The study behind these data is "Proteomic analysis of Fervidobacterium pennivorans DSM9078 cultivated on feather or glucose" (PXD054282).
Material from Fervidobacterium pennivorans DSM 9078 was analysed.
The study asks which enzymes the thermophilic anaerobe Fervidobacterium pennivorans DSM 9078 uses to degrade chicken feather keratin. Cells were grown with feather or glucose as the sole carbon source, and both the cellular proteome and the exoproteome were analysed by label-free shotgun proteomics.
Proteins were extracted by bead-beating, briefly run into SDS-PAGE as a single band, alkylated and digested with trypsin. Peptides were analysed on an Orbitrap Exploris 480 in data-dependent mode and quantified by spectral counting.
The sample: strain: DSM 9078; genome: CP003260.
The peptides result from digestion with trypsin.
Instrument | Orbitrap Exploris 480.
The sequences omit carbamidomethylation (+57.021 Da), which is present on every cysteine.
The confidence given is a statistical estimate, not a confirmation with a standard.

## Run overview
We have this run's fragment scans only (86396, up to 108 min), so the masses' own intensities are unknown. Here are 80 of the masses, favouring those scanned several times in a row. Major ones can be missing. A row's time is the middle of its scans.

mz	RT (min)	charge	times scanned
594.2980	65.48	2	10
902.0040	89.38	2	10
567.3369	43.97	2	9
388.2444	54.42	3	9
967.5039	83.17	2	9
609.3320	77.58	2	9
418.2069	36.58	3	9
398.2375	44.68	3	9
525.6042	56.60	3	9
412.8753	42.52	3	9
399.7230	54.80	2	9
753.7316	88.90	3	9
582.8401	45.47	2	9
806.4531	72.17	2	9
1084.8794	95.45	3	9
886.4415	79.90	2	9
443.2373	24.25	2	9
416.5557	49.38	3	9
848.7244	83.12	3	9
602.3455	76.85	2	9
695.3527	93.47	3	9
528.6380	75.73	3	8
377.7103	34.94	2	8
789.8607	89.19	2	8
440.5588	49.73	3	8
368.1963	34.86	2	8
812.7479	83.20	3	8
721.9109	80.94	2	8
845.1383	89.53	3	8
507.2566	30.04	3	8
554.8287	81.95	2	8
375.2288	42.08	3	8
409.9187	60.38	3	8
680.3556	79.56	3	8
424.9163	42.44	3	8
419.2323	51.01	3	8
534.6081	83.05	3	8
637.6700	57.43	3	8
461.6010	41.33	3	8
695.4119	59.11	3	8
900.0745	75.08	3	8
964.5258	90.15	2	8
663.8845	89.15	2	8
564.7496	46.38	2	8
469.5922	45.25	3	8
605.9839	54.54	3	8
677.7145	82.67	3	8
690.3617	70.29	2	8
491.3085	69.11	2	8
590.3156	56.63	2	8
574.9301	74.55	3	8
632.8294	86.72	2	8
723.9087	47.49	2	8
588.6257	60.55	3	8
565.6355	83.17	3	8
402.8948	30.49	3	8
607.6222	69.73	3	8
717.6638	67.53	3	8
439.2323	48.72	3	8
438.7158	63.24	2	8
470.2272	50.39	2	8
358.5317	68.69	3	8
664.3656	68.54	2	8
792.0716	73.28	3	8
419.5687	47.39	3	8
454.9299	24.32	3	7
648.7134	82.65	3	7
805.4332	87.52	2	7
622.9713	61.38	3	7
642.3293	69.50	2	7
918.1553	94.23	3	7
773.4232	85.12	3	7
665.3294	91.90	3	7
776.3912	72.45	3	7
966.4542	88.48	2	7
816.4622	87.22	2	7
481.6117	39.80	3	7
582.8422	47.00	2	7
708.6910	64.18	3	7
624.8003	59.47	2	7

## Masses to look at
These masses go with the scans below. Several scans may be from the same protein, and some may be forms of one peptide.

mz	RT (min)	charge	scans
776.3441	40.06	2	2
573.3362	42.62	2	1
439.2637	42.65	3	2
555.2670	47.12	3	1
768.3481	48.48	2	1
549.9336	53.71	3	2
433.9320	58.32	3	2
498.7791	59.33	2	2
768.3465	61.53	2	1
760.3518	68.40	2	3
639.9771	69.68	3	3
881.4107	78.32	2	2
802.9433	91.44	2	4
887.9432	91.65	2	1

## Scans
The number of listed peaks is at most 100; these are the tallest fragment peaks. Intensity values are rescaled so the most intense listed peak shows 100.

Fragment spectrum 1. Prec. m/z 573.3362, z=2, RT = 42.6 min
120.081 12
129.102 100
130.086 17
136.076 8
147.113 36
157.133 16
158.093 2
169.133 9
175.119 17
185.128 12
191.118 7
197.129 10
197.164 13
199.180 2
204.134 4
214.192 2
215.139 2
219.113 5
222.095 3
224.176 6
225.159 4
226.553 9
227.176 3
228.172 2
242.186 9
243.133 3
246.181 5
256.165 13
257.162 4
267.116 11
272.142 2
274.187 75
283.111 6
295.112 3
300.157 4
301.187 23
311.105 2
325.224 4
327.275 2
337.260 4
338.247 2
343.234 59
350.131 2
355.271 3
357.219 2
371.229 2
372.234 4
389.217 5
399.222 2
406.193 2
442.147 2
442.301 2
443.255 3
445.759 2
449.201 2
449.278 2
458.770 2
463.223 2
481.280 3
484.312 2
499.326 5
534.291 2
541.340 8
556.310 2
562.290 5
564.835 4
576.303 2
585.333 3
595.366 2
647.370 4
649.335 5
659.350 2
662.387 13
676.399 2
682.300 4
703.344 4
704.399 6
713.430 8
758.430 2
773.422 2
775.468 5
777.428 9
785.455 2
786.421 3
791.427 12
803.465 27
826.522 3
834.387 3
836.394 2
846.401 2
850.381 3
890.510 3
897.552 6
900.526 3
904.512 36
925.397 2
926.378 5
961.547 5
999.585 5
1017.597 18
Suggested sequence: ALAIKEM[+15.9949]VVR
How sure: very high, 99%
Not ruled out: n/a
Source protein: Methylthioribose-1-phosphate isomerase (mtnA, H9U9M0)
Matched peaks: 157.13 a2 | 158.09 y1-NH3 | 175.12 y1 | 185.13 b2 | 228.17 a3 | 256.17 b3 | 257.16 y2-NH3 | 274.19 y2 | 357.22 y6-CH4SO++ | 371.23 int(IKE) | 389.22 y6++ | 445.76 y7++ | 449.28 y8-CH4SO++ | 481.28 y8++ | 541.34 parent-CH4SO++ | 585.33 y5-CH4SO | 649.34 y5 | 713.43 y6-CH4SO | 773.42 b7 | 777.43 y6 | 890.51 y7 | 897.55 y8-CH4SO | 961.55 y8

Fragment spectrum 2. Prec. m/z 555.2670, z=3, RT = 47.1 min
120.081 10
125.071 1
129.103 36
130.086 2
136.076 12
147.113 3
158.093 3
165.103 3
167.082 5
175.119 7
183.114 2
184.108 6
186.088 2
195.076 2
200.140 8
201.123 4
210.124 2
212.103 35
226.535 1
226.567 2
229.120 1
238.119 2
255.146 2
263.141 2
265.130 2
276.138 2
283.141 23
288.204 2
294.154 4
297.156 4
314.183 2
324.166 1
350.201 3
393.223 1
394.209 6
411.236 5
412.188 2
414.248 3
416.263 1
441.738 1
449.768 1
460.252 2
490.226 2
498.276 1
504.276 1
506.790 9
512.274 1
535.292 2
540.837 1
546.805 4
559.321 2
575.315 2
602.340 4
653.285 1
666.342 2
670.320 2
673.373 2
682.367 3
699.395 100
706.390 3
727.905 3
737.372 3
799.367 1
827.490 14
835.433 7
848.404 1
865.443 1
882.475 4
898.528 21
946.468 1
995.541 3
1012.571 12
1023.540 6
Suggested sequence: KTYNYEQAMM[+15.9949]QLK
How sure: high, 85%
Not ruled out: other (very low, 15%)
Source protein: Methylthioribose-1-phosphate isomerase (mtnA, H9U9M0)
Matched peaks: 129.10 y1-H2O | 130.09 y1-NH3 | 136.08 immonium Y | 147.11 y1 | 490.23 b4-NH3 | 535.29 y4 | 602.34 y5-CH4SO | 653.29 b5-NH3 | 666.34 y5 | 670.32 b5 | 673.37 y6-CH4SO | 737.37 y6 | 799.37 b6 | 848.40 y7-NH3 | 865.44 y7
Further peaks fit a co-eluting peptide: FQEFVSTPR (2+, m/z 555.78): 175.12 y1 | 276.14 b2 | 460.25 y4 | 559.32 y5 | 706.39 y6 | 835.43 y7

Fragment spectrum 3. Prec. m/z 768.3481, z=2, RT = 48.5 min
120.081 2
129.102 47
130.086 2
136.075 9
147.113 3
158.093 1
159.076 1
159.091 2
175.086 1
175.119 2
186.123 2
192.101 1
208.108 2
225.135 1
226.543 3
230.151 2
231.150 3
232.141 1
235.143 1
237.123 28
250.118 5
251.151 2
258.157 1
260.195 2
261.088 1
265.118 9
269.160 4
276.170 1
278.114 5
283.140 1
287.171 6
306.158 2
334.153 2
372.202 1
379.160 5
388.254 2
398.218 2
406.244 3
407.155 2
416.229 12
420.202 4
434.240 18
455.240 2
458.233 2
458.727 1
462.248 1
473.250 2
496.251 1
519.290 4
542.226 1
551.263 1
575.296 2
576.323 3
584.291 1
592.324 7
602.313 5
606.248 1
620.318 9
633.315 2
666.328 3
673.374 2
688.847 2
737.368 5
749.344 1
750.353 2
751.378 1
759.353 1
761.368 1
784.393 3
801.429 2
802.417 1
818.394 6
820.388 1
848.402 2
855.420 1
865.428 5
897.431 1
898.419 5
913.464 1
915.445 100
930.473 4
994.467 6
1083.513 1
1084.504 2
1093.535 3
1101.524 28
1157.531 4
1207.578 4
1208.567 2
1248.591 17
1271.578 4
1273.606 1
Compared with scan 2, the neutral mass is about 128.10 Da lighter. Shared peaks include scan 2's y1, y5, y6 and y7. Moved by the same mass: that scan's b5 to 542.23 (b4 here).
Suggested sequence: TYNYEQAM[+15.9949]MQLK
How sure: high, 85%
Not ruled out: TYNYEQAMM[+15.9949]QLK (very low, 10%)
The peaks do not settle the modification site.
Source protein: Methylthioribose-1-phosphate isomerase (mtnA, H9U9M0)
Matched peaks, taking the likeliest candidate: 129.10 y1-H2O | 130.09 y1-NH3 | 136.08 immonium Y | 147.11 y1 | 237.12 a2 | 260.20 y2 | 265.12 b2 | 379.16 b3 | 388.25 y3 | 519.29 y4 | 542.23 b4 | 666.33 y5 | 673.37 y6-CH4SO | 737.37 y6 | 759.35 parent-H2O++ | 801.43 y7-CH4SO | 848.40 y7-NH3 | 865.43 y7 | 930.47 y8-CH4SO | 994.47 y8 | 1093.54 y9-CH4SO | 1157.53 y9 | 1207.58 y10-CH4SO | 1271.58 y10

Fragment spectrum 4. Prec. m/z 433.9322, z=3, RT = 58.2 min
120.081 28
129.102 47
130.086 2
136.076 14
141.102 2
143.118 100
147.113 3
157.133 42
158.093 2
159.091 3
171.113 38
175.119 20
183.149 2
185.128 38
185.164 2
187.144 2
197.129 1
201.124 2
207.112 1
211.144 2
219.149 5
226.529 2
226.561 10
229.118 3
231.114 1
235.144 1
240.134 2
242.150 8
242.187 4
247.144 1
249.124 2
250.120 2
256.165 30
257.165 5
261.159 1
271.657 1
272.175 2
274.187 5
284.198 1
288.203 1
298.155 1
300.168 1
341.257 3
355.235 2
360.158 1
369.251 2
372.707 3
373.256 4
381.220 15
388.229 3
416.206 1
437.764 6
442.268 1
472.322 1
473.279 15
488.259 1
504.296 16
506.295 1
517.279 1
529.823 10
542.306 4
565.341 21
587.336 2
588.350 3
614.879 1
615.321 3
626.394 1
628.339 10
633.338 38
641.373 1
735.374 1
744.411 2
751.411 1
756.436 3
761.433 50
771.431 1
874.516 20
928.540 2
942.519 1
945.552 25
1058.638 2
Suggested sequence: AVALAIKEMVVR
How sure: very high, 99%
Not ruled out: n/a
Source protein: Methylthioribose-1-phosphate isomerase (mtnA, H9U9M0)
Matched peaks: 143.12 a2 | 157.13 int(AL-CO) | 158.09 y1-NH3 | 171.11 b2 | 175.12 y1 | 185.13 int(AL) | 231.11 int(MV) | 242.15 b3 | 242.19 int(IK) | 256.17 int(ALA) | 274.19 y2 | 284.20 int(VAL) | 355.24 b4 | 360.16 int(EMV) | 369.25 int(ALAI) | 372.71 y6-NH3++ | 373.26 y3 | 381.22 y6++ | 437.76 y7++ | 442.27 int(AIKE) | 473.28 y8++ | 504.30 y4 | 529.82 y9++ | 565.34 y10++ | 614.88 y11++ | 633.34 y5 | 744.41 y6-NH3 | 761.43 y6 | 874.52 y7 | 945.55 y8 | 1058.64 y9

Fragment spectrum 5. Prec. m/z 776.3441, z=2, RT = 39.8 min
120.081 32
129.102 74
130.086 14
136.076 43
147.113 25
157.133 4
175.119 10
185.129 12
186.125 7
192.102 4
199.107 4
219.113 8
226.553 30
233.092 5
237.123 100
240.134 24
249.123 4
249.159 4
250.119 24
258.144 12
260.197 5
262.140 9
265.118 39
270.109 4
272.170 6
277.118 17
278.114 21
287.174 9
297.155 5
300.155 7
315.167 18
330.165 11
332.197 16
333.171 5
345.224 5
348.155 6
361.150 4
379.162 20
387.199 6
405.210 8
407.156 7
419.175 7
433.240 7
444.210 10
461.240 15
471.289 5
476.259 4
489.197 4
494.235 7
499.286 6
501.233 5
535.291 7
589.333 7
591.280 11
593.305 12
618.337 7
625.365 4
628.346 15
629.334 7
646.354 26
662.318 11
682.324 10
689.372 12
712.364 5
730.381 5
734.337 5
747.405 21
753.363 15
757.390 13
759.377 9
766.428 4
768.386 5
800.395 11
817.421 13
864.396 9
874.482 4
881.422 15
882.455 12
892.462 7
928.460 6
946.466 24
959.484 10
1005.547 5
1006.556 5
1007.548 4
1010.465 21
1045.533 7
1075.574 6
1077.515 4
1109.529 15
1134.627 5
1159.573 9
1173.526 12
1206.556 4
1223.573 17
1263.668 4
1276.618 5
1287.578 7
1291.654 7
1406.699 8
Compared with scan 3, this peptide measures about 15.99 Da heavier. Recurring here: that scan's b2, b3, y1 and y2. Moved by the same mass: scan 3's y4 to 535.29, y5 to 682.32, y6 to 753.36, y7 to 881.42, y8 to 1010.47.
Suggested sequence: TYNYEQAM[+15.9949]M[+15.9949]QLK
How sure: very high, 99%
Not ruled out: n/a
Source protein: Methylthioribose-1-phosphate isomerase (mtnA, H9U9M0)
Matched peaks: 129.10 y1-H2O | 130.09 y1-NH3 | 136.08 immonium Y | 147.11 y1 | 237.12 a2 | 260.20 y2 | 265.12 b2 | 361.15 b3-H2O | 379.16 b3 | 407.16 int(NYE) | 535.29 y4 | 682.32 y5 | 753.36 y6 | 817.42 y7-CH4SO | 864.40 y7-NH3 | 881.42 y7 | 946.47 y8-CH4SO | 1010.47 y8 | 1109.53 y9-CH4SO | 1173.53 y9 | 1223.57 y10-CH4SO | 1287.58 y10

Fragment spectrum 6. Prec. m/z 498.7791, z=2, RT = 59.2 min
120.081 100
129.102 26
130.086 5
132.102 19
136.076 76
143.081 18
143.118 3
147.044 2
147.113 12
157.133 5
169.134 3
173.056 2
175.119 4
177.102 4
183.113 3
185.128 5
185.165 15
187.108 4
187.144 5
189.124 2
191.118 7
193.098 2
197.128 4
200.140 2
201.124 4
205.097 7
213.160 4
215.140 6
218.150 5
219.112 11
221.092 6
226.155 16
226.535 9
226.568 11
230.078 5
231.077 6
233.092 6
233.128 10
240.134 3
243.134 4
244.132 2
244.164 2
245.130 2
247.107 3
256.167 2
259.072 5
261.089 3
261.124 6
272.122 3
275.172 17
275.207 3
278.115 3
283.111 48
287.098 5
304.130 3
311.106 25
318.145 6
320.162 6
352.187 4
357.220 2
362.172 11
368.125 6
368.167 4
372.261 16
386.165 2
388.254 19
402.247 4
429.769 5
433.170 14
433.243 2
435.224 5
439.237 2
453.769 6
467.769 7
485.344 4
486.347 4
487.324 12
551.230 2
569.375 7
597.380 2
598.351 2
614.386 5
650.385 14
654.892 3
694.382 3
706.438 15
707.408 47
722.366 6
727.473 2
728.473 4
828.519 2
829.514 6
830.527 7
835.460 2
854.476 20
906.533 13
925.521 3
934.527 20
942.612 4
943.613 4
Suggested sequence: AAFGYVLGAK
How sure: very high, 99%
Not ruled out: n/a
Source protein: Methylthioribose-1-phosphate isomerase (mtnA, H9U9M0)
Matched peaks: 120.08 immonium F | 129.10 y1-H2O | 130.09 y1-NH3 | 136.08 immonium Y | 143.08 b2 | 147.11 y1 | 200.14 y2-H2O | 201.12 y2-NH3 | 218.15 y2 | 244.16 y5++ | 275.17 y3 | 320.16 int(GYV) | 388.25 y4 | 433.24 int(GYVL) | 487.32 y5 | 650.39 y6 | 707.41 y7 | 854.48 y8 | 925.52 y9

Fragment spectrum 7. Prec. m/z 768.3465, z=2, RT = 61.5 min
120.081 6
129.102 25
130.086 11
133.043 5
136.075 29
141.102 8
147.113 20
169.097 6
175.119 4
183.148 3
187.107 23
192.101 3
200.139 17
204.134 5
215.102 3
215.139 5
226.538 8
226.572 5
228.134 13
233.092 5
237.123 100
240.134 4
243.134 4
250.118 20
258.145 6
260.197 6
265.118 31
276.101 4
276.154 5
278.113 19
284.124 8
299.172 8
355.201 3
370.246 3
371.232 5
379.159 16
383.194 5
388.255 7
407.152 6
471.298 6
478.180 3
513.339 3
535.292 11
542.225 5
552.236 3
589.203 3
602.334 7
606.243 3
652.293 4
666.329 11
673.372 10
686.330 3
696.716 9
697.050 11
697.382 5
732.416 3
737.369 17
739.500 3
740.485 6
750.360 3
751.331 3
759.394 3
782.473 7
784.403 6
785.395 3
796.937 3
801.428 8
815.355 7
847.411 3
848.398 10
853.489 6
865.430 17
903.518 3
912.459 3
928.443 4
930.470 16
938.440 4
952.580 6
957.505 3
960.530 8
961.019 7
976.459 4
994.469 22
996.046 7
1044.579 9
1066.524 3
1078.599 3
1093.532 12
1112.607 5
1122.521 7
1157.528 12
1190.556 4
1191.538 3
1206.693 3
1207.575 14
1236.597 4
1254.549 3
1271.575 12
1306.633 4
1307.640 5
The same precursor as scan 3, but 13 min later. A modification may sit on another residue here, which would move the fragments between the two sites. The peaks in common include scan 3's y2, y3, y5, y6, y7, y8, y9 and y10.
Suggested sequence: TYNYEQAMM[+15.9949]QLK
How sure: high, 95%
Not ruled out: n/a
Source protein: Methylthioribose-1-phosphate isomerase (mtnA, H9U9M0)
Matched peaks: 129.10 y1-H2O | 130.09 y1-NH3 | 136.08 immonium Y | 147.11 y1 | 237.12 a2 | 250.12 int(YN-CO) | 260.20 y2 | 265.12 b2 | 276.10 int(M[+15.9949]Q) | 278.11 int(YN) | 370.25 y3-H2O | 371.23 y3-NH3 | 379.16 b3 | 388.26 y3 | 478.18 int(QAMM[+15.9949]) | 535.29 y4 | 542.23 b4 | 602.33 y5-CH4SO | 666.33 y5 | 673.37 y6-CH4SO | 737.37 y6 | 801.43 y7-CH4SO | 848.40 y7-NH3 | 865.43 y7 | 930.47 y8-CH4SO | 976.46 y8-H2O | 994.47 y8 | 1093.53 y9-CH4SO | 1157.53 y9 | 1207.58 y10-CH4SO | 1254.55 y10-NH3 | 1271.58 y10

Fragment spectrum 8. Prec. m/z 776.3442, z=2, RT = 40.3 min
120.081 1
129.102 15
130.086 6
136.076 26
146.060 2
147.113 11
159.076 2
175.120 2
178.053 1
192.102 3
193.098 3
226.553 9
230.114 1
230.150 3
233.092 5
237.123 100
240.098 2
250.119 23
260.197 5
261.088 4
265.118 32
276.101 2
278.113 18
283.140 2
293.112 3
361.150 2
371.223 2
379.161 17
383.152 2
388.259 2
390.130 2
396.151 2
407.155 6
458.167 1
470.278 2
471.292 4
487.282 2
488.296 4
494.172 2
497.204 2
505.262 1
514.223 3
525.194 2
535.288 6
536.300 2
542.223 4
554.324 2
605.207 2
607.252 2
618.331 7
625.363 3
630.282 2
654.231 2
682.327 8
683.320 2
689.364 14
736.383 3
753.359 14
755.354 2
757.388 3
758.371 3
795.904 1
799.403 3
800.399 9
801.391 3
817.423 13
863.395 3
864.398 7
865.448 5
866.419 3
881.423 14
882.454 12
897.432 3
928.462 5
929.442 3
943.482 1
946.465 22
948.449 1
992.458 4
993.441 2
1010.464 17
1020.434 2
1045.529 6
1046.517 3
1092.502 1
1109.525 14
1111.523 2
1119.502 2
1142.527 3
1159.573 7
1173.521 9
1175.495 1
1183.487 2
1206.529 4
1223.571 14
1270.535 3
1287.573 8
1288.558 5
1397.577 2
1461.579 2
The same precursor as scan 5 and at about the same time. Recurring here: that scan's y2, y4, y5, y6, y7, y8, y9 and y10.
Suggested sequence: TYNYEQAM[+15.9949]M[+15.9949]QLK
How sure: very high, 99%
Not ruled out: n/a
Source protein: Methylthioribose-1-phosphate isomerase (mtnA, H9U9M0)
Matched peaks: 129.10 y1-H2O | 130.09 y1-NH3 | 136.08 immonium Y | 147.11 y1 | 237.12 a2 | 250.12 int(YN-CO) | 260.20 y2 | 265.12 b2 | 276.10 int(M[+15.9949]Q) | 278.11 int(YN) | 293.11 int(YE) | 361.15 b3-H2O | 379.16 b3 | 388.26 y3 | 407.16 int(NYE) | 471.29 y4-CH4SO | 494.17 int(QAM[+15.9949]M[+15.9949]) | 525.19 b4-NH3 | 535.29 y4 | 542.22 b4 | 618.33 y5-CH4SO | 682.33 y5 | 689.36 y6-CH4SO | 753.36 y6 | 817.42 y7-CH4SO | 864.40 y7-NH3 | 881.42 y7 | 946.47 y8-CH4SO | 992.46 y8-H2O | 993.44 y8-NH3 | 1010.46 y8 | 1109.53 y9-CH4SO | 1173.52 y9 | 1223.57 y10-CH4SO | 1270.54 y10-NH3 | 1287.57 y10

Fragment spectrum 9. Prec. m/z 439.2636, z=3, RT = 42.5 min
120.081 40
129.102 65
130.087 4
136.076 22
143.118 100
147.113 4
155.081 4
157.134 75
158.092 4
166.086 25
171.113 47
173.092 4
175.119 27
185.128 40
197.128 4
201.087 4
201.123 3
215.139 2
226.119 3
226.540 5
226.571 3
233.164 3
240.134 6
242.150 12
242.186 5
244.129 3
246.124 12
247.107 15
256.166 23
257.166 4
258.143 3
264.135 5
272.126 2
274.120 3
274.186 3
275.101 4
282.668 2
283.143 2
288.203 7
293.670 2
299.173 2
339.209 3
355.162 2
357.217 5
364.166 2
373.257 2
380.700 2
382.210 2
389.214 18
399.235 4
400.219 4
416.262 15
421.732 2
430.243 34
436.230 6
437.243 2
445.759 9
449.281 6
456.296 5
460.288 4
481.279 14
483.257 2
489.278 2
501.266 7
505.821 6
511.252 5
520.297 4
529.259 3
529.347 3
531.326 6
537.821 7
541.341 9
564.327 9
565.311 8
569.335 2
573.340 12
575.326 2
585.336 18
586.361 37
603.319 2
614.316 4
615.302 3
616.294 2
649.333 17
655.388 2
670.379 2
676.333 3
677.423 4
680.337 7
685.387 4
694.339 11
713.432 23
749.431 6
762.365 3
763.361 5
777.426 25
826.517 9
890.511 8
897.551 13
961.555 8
Against scan 4, the neutral mass is about 15.99 Da heavier. Recurring here: that scan's b2, b3, y1, y2 and y3. Moved by the same mass, divided by the ion's charge: scan 4's y4 to 520.30, y5 to 649.33, y6 to 777.43, y6++ to 389.21, y7 to 890.51.
Suggested sequence: AVALAIKEM[+15.9949]VVR
How sure: very high, 99%
Not ruled out: n/a
Source protein: Methylthioribose-1-phosphate isomerase (mtnA, H9U9M0)
Matched peaks: 143.12 a2 | 158.09 y1-NH3 | 171.11 b2 | 175.12 y1 | 242.15 b3 | 256.17 int(ALA) | 274.19 y2 | 357.22 y6-CH4SO++ | 373.26 y3 | 380.70 y6-NH3++ | 389.21 y6++ | 437.24 y7-NH3++ | 445.76 y7++ | 449.28 y8-CH4SO++ | 456.30 y4-CH4SO | 481.28 y8++ | 505.82 y9-CH4SO++ | 520.30 y4 | 537.82 y9++ | 541.34 y10-CH4SO++ | 564.33 y10-H2O++ | 573.34 y10++ | 585.34 y5-CH4SO | 649.33 y5 | 713.43 y6-CH4SO | 777.43 y6 | 826.52 y7-CH4SO | 890.51 y7 | 897.55 y8-CH4SO | 961.56 y8

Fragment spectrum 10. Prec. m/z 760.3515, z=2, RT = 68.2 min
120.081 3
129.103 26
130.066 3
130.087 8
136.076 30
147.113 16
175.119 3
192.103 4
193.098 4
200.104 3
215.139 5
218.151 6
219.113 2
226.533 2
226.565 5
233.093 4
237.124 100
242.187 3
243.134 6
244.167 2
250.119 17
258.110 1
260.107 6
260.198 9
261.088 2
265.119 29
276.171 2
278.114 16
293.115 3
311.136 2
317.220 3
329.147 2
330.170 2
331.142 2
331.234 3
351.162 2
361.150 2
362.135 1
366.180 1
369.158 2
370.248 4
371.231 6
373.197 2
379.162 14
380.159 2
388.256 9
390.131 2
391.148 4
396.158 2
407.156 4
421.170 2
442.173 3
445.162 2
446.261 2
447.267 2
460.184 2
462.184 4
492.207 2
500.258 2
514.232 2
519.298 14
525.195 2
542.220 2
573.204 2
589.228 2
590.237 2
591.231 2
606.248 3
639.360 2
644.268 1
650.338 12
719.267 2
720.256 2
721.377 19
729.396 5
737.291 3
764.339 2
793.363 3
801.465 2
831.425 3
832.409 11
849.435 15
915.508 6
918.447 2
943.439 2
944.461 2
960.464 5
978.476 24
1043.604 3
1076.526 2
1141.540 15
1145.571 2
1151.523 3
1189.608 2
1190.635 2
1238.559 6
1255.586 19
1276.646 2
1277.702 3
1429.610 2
Compared with scan 7, the neutral mass is about 15.99 Da lighter. Shared peaks include that scan's b2, b3, y1, y2 and y3. Moved by the same mass: that scan's y4 to 519.30, y5 to 650.34, y6 to 721.38, y7 to 849.44, y8 to 978.48.
Suggested sequence: TYNYEQAMMQLK
How sure: very high, 99%
Not ruled out: n/a
Source protein: Methylthioribose-1-phosphate isomerase (mtnA, H9U9M0)
Matched peaks: 129.10 y1-H2O | 130.09 y1-NH3 | 136.08 immonium Y | 147.11 y1 | 200.10 int(QA) | 237.12 a2 | 242.19 y2-H2O | 250.12 int(YN-CO) | 258.11 int(EQ) | 260.11 int(MQ) | 260.20 y2 | 265.12 b2 | 278.11 int(YN) | 293.12 int(YE) | 311.14 int(EQA-H2O) | 329.15 int(EQA) | 331.14 int(QAM) | 361.15 b3-H2O | 362.14 b3-NH3 | 370.25 y3-H2O | 371.23 y3-NH3 | 379.16 b3 | 388.26 y3 | 391.15 int(MMQ) | 407.16 int(NYE) | 421.17 int(YEQ) | 460.18 int(EQAM) | 462.18 int(QAMM) | 492.21 int(YEQA) | 519.30 y4 | 525.20 b4-NH3 | 650.34 y5 | 721.38 y6 | 832.41 y7-NH3 | 849.44 y7 | 960.46 y8-H2O | 978.48 y8 | 1141.54 y9 | 1238.56 y10-NH3 | 1255.59 y10

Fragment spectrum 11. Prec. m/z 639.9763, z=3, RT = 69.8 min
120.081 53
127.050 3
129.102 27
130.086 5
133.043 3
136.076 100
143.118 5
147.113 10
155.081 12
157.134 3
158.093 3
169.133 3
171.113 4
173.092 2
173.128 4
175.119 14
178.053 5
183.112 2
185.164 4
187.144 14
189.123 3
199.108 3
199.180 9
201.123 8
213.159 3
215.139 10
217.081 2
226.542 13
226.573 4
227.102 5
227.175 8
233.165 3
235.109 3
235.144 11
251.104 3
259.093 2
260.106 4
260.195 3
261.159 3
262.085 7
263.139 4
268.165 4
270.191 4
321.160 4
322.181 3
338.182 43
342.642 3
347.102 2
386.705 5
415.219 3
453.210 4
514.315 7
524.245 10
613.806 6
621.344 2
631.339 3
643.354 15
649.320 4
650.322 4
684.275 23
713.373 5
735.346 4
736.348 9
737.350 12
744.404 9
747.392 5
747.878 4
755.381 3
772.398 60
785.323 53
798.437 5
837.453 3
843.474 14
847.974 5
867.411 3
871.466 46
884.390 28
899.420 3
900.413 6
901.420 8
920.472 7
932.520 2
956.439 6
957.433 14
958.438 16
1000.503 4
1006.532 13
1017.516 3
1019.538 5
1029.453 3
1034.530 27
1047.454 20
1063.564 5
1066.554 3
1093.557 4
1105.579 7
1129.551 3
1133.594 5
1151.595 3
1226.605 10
Suggested sequence: RLPFEEVYVTCADYR
How sure: very high, 99%
Not ruled out: n/a
Source protein: Methylthioribose-1-phosphate isomerase (mtnA, H9U9M0)
Matched peaks: 120.08 immonium F | 133.04 immonium C(cam) | 136.08 immonium Y | 158.09 y1-NH3 | 173.13 int(VT-CO) | 175.12 y1 | 183.11 int(VT-H2O) | 201.12 int(VT) | 235.14 int(VY-CO) | 259.09 int(EE) | 262.09 int(TC) | 263.14 int(VY) | 270.19 b2 | 322.18 b5++ | 338.18 y2 | 342.64 y5++ | 347.10 int(CAD) | 386.71 b6++ | 453.21 y3 | 514.32 b4 | 524.25 y4 | 643.35 b5 | 684.28 y5 | 744.40 a6 | 772.40 b6 | 785.32 y6 | 843.47 a7 | 871.47 b7 | 884.39 y7 | 1006.53 a8 | 1029.45 y8-H2O | 1034.53 b8 | 1047.45 y8 | 1133.59 b9

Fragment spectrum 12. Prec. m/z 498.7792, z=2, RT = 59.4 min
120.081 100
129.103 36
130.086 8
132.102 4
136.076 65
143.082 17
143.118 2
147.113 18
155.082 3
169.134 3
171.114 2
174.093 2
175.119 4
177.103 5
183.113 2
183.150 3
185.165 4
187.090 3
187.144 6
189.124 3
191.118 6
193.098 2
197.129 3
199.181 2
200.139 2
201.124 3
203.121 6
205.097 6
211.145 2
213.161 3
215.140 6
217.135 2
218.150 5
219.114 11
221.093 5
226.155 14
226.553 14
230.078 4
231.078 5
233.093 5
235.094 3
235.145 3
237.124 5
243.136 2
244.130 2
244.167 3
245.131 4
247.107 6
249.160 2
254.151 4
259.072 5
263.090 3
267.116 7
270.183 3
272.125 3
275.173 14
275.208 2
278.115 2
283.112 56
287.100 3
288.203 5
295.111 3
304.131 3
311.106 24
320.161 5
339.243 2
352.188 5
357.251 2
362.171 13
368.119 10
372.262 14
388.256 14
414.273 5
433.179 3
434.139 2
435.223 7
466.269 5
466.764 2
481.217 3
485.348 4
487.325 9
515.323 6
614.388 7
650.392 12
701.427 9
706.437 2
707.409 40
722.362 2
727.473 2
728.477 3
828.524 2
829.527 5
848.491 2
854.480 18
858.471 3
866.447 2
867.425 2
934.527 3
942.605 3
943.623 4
The same precursor as scan 6 and at about the same time. The peaks in common include that scan's y2, y3, y4, y5, y5++, y6, y7 and y8.
Suggested sequence: AAFGYVLGAK
How sure: very high, 99%
Not ruled out: n/a
Source protein: Methylthioribose-1-phosphate isomerase (mtnA, H9U9M0)
Matched peaks: 120.08 immonium F | 129.10 y1-H2O | 130.09 y1-NH3 | 136.08 immonium Y | 143.08 b2 | 143.12 int(LG-CO) | 147.11 y1 | 171.11 int(LG) | 177.10 int(FG-CO) | 185.17 int(VL-CO) | 191.12 int(AF-CO) | 193.10 int(GY-CO) | 200.14 y2-H2O | 201.12 y2-NH3 | 205.10 int(FG) | 213.16 int(VL) | 218.15 y2 | 219.11 int(AF) | 221.09 int(GY) | 244.17 y5++ | 270.18 int(VLG) | 275.17 y3 | 320.16 int(GYV) | 388.26 y4 | 487.33 y5 | 650.39 y6 | 707.41 y7 | 854.48 y8

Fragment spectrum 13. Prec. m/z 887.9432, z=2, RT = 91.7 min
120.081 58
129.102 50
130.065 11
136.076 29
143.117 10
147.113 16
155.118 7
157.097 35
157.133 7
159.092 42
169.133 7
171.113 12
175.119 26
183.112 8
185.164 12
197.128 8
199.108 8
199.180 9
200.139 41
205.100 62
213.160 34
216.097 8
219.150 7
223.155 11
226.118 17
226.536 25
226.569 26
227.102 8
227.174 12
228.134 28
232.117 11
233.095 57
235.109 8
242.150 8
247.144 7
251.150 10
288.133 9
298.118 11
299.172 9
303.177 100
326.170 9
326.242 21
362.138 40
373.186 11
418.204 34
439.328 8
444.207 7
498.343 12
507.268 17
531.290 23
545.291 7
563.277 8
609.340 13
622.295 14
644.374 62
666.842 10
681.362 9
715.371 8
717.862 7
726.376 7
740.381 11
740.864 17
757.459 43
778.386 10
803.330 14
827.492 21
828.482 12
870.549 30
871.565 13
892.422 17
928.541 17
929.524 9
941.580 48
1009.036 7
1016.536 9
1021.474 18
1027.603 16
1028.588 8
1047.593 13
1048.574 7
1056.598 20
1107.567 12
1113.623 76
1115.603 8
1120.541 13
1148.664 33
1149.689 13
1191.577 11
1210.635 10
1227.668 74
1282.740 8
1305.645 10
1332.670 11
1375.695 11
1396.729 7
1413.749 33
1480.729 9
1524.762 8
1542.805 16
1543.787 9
Suggested sequence: TMEWNGDALILIDQR
How sure: very high, 99%
Not ruled out: n/a
Source protein: Methylthioribose-1-phosphate isomerase (mtnA, H9U9M0)
Matched peaks: 159.09 immonium W | 175.12 y1 | 199.18 int(LI-CO) | 205.10 a2 | 227.17 int(LI) | 233.10 b2 | 303.18 y2 | 362.14 b3 | 418.20 y3 | 531.29 y4 | 644.37 y5 | 757.46 y6 | 870.55 y7 | 941.58 y8 | 1056.60 y9 | 1113.62 y10 | 1210.64 y11-NH3 | 1227.67 y11 | 1396.73 y12-NH3 | 1413.75 y12 | 1524.76 y13-H2O | 1542.81 y13

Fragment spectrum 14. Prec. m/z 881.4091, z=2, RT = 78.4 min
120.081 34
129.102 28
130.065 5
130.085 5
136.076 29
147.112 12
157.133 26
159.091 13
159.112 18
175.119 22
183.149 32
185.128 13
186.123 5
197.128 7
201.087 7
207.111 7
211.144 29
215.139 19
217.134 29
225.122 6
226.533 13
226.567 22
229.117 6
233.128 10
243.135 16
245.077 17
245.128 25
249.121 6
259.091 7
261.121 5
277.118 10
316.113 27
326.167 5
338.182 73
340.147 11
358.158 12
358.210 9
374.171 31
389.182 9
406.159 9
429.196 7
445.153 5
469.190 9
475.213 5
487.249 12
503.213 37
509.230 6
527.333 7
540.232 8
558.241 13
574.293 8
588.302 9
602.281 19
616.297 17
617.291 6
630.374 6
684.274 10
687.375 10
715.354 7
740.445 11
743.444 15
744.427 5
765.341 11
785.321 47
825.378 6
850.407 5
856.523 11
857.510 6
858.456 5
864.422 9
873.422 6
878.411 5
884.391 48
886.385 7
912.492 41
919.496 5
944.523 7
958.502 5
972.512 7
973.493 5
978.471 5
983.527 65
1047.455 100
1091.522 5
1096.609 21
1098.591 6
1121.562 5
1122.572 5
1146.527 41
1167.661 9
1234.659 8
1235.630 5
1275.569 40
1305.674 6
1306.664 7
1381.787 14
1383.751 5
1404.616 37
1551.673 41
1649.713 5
Relative to scan 11, the neutral mass is about 156.10 Da lighter. Shared peaks include scan 11's y1, y2, y5, y6, y7 and y8. Moved by the same mass: scan 11's b4 to 358.21 (b3 here), b5 to 487.25 (b4 here), b6 to 616.30 (b5 here), b7 to 715.35 (b6 here).
Suggested sequence: LPFEEVYVTCADYR
How sure: very high, 99%
Not ruled out: n/a
Source protein: Methylthioribose-1-phosphate isomerase (mtnA, H9U9M0)
Matched peaks: 120.08 immonium F | 136.08 immonium Y | 175.12 y1 | 183.15 a2 | 211.14 b2 | 217.13 int(PF-CO) | 229.12 int(EV) | 245.13 int(PF) | 249.12 int(FE-CO) | 259.09 int(EE) | 277.12 int(FE) | 338.18 y2 | 340.15 int(EEV-H2O) | 358.16 int(EEV) | 358.21 b3 | 374.17 int(PFE) | 406.16 int(FEE) | 487.25 b4 | 503.21 int(PFEE) | 588.30 a5 | 602.28 int(PFEEV) | 616.30 b5 | 684.27 y5 | 687.38 a6 | 715.35 b6 | 765.34 int(PFEEVY) | 785.32 y6 | 884.39 y7 | 1047.46 y8 | 1146.53 y9 | 1275.57 y10 | 1404.62 y11 | 1551.67 y12

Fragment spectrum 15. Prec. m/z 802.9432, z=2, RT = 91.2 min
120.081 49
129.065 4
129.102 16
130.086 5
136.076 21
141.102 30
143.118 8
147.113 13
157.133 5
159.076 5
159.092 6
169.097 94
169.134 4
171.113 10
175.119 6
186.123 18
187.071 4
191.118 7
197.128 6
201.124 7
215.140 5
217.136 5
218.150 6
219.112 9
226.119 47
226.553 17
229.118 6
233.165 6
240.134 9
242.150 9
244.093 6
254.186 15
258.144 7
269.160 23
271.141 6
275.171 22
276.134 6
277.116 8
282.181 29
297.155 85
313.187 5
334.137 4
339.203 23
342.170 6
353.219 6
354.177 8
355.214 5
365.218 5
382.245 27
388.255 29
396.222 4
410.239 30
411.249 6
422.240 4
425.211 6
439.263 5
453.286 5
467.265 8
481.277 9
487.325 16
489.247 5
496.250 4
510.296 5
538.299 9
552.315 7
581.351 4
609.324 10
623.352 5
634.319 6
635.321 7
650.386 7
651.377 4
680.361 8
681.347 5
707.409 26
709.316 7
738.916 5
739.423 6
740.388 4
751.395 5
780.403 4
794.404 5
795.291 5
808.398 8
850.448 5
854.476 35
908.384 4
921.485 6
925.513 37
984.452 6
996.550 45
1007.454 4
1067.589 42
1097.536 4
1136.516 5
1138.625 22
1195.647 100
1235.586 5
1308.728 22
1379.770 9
Compared with scan 12, this peptide measures about 608.33 Da heavier. The peaks in common include that scan's y1, y2, y3, y4, y5, y6, y7 and y8.
Suggested sequence: GAPAIGAAAAFGYVLGAK
How sure: very high, 99%
Not ruled out: n/a
Source protein: Methylthioribose-1-phosphate isomerase (mtnA, H9U9M0)
Matched peaks: 120.08 immonium F | 129.07 b2 | 129.10 y1-H2O | 130.09 y1-NH3 | 136.08 immonium Y | 141.10 int(AP-CO) | 143.12 int(IG-CO) | 147.11 y1 | 169.10 int(AP) | 171.11 int(IG) | 191.12 int(AF-CO) | 201.12 y2-NH3 | 218.15 y2 | 219.11 int(AF) | 226.12 b3 | 240.13 int(APA) | 242.15 int(AIG) | 258.14 y3-NH3 | 269.16 a4 | 271.14 int(GAAA) | 275.17 y3 | 276.13 int(AFG) | 282.18 int(PAI) | 297.16 b4 | 313.19 int(AIGA) | 339.20 int(PAIG) | 353.22 int(APAI) | 382.25 a5 | 388.26 y4 | 410.24 b5 | 439.26 a6 | 467.27 b6 | 481.28 int(PAIGAA) | 487.33 y5 | 538.30 b7 | 650.39 y6 | 707.41 y7 | 738.92 y16++ | 739.42 y16++ 13C | 854.48 y8 | 925.51 y9 | 996.55 y10 | 1067.59 y11 | 1138.63 y12 | 1195.65 y13 | 1308.73 y14 | 1379.77 y15

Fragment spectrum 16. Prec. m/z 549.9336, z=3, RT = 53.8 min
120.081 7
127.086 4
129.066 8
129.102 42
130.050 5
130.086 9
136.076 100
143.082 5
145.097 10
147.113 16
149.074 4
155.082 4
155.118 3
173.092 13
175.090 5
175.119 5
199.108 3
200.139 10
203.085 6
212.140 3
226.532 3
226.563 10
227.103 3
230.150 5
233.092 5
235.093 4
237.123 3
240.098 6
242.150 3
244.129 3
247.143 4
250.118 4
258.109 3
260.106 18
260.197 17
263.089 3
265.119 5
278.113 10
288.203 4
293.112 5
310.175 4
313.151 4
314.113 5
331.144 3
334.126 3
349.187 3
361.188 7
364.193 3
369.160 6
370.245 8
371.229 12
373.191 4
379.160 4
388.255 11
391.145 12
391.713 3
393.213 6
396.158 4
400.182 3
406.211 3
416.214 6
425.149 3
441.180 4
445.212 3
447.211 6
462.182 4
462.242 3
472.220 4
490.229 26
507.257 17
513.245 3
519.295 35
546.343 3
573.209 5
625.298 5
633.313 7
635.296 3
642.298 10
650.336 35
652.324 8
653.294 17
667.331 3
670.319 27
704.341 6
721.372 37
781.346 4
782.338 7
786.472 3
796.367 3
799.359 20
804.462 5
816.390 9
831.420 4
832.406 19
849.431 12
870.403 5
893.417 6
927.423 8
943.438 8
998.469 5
Compared with scan 2, the neutral mass is about 16.00 Da lighter. Recurring here: scan 2's b5, b6 and y1. Shifted by that mass: that scan's y4 to 519.30, y5 to 650.34, y6 to 721.37, y7 to 849.43.
Suggested sequence: KTYNYEQAMMQLK
How sure: very high, 99%
Not ruled out: n/a
Source protein: Methylthioribose-1-phosphate isomerase (mtnA, H9U9M0)
Matched peaks: 129.10 y1-H2O | 130.09 y1-NH3 | 136.08 immonium Y | 147.11 y1 | 175.09 int(AM-CO) | 203.09 int(AM) | 212.14 b2-H2O | 230.15 b2 | 235.09 int(MM-CO) | 237.12 int(TY-CO) | 240.10 int(EQ-H2O) | 242.15 int(QL) | 250.12 int(YN-CO) | 258.11 int(EQ) | 260.11 int(MQ) | 260.20 y2 | 263.09 int(MM) | 265.12 int(TY) | 278.11 int(YN) | 293.11 int(YE) | 331.14 int(QAM) | 334.13 int(AMM) | 361.19 y6++ | 370.25 y3-H2O | 371.23 y3-NH3 | 373.19 int(MQL) | 379.16 int(TYN) | 388.26 y3 | 391.15 int(MMQ) | 393.21 b3 | 400.18 b6++ | 462.18 int(QAMM) | 490.23 b4-NH3 | 507.26 b4 | 519.30 y4 | 633.31 y5-NH3 | 650.34 y5 | 653.29 b5-NH3 | 670.32 b5 | 704.34 y6-NH3 | 721.37 y6 | 781.35 b6-H2O | 782.34 b6-NH3 | 799.36 b6 | 832.41 y7-NH3 | 849.43 y7 | 927.42 b7

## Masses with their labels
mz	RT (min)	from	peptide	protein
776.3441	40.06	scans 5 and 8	TYNYEQAM[+15.9949]M[+15.9949]QLK	mtnA
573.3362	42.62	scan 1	ALAIKEM[+15.9949]VVR	mtnA
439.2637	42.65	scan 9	AVALAIKEM[+15.9949]VVR	mtnA
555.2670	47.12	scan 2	KTYNYEQAMM[+15.9949]QLK	mtnA
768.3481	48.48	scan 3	TYNYEQAM[+15.9949]MQLK (site uncertain)	mtnA
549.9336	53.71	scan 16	KTYNYEQAMMQLK	mtnA
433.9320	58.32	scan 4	AVALAIKEMVVR	mtnA
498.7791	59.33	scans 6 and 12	AAFGYVLGAK	mtnA
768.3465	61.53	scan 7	TYNYEQAMM[+15.9949]QLK	mtnA
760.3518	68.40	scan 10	TYNYEQAMMQLK	mtnA
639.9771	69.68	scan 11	RLPFEEVYVTCADYR	mtnA
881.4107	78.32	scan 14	LPFEEVYVTCADYR	mtnA
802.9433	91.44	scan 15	GAPAIGAAAAFGYVLGAK	mtnA
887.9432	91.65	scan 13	TMEWNGDALILIDQR	mtnA

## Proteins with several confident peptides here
- Scans 1, 2, 3, 4, 5, 6, 7, 8, 9, 10, 11, 12, 13, 14, 15 and 16: 9 peptides of Methylthioribose-1-phosphate isomerase (mtnA, H9U9M0). These scans cover residues 14-73 and 78-90 of its 357 residues.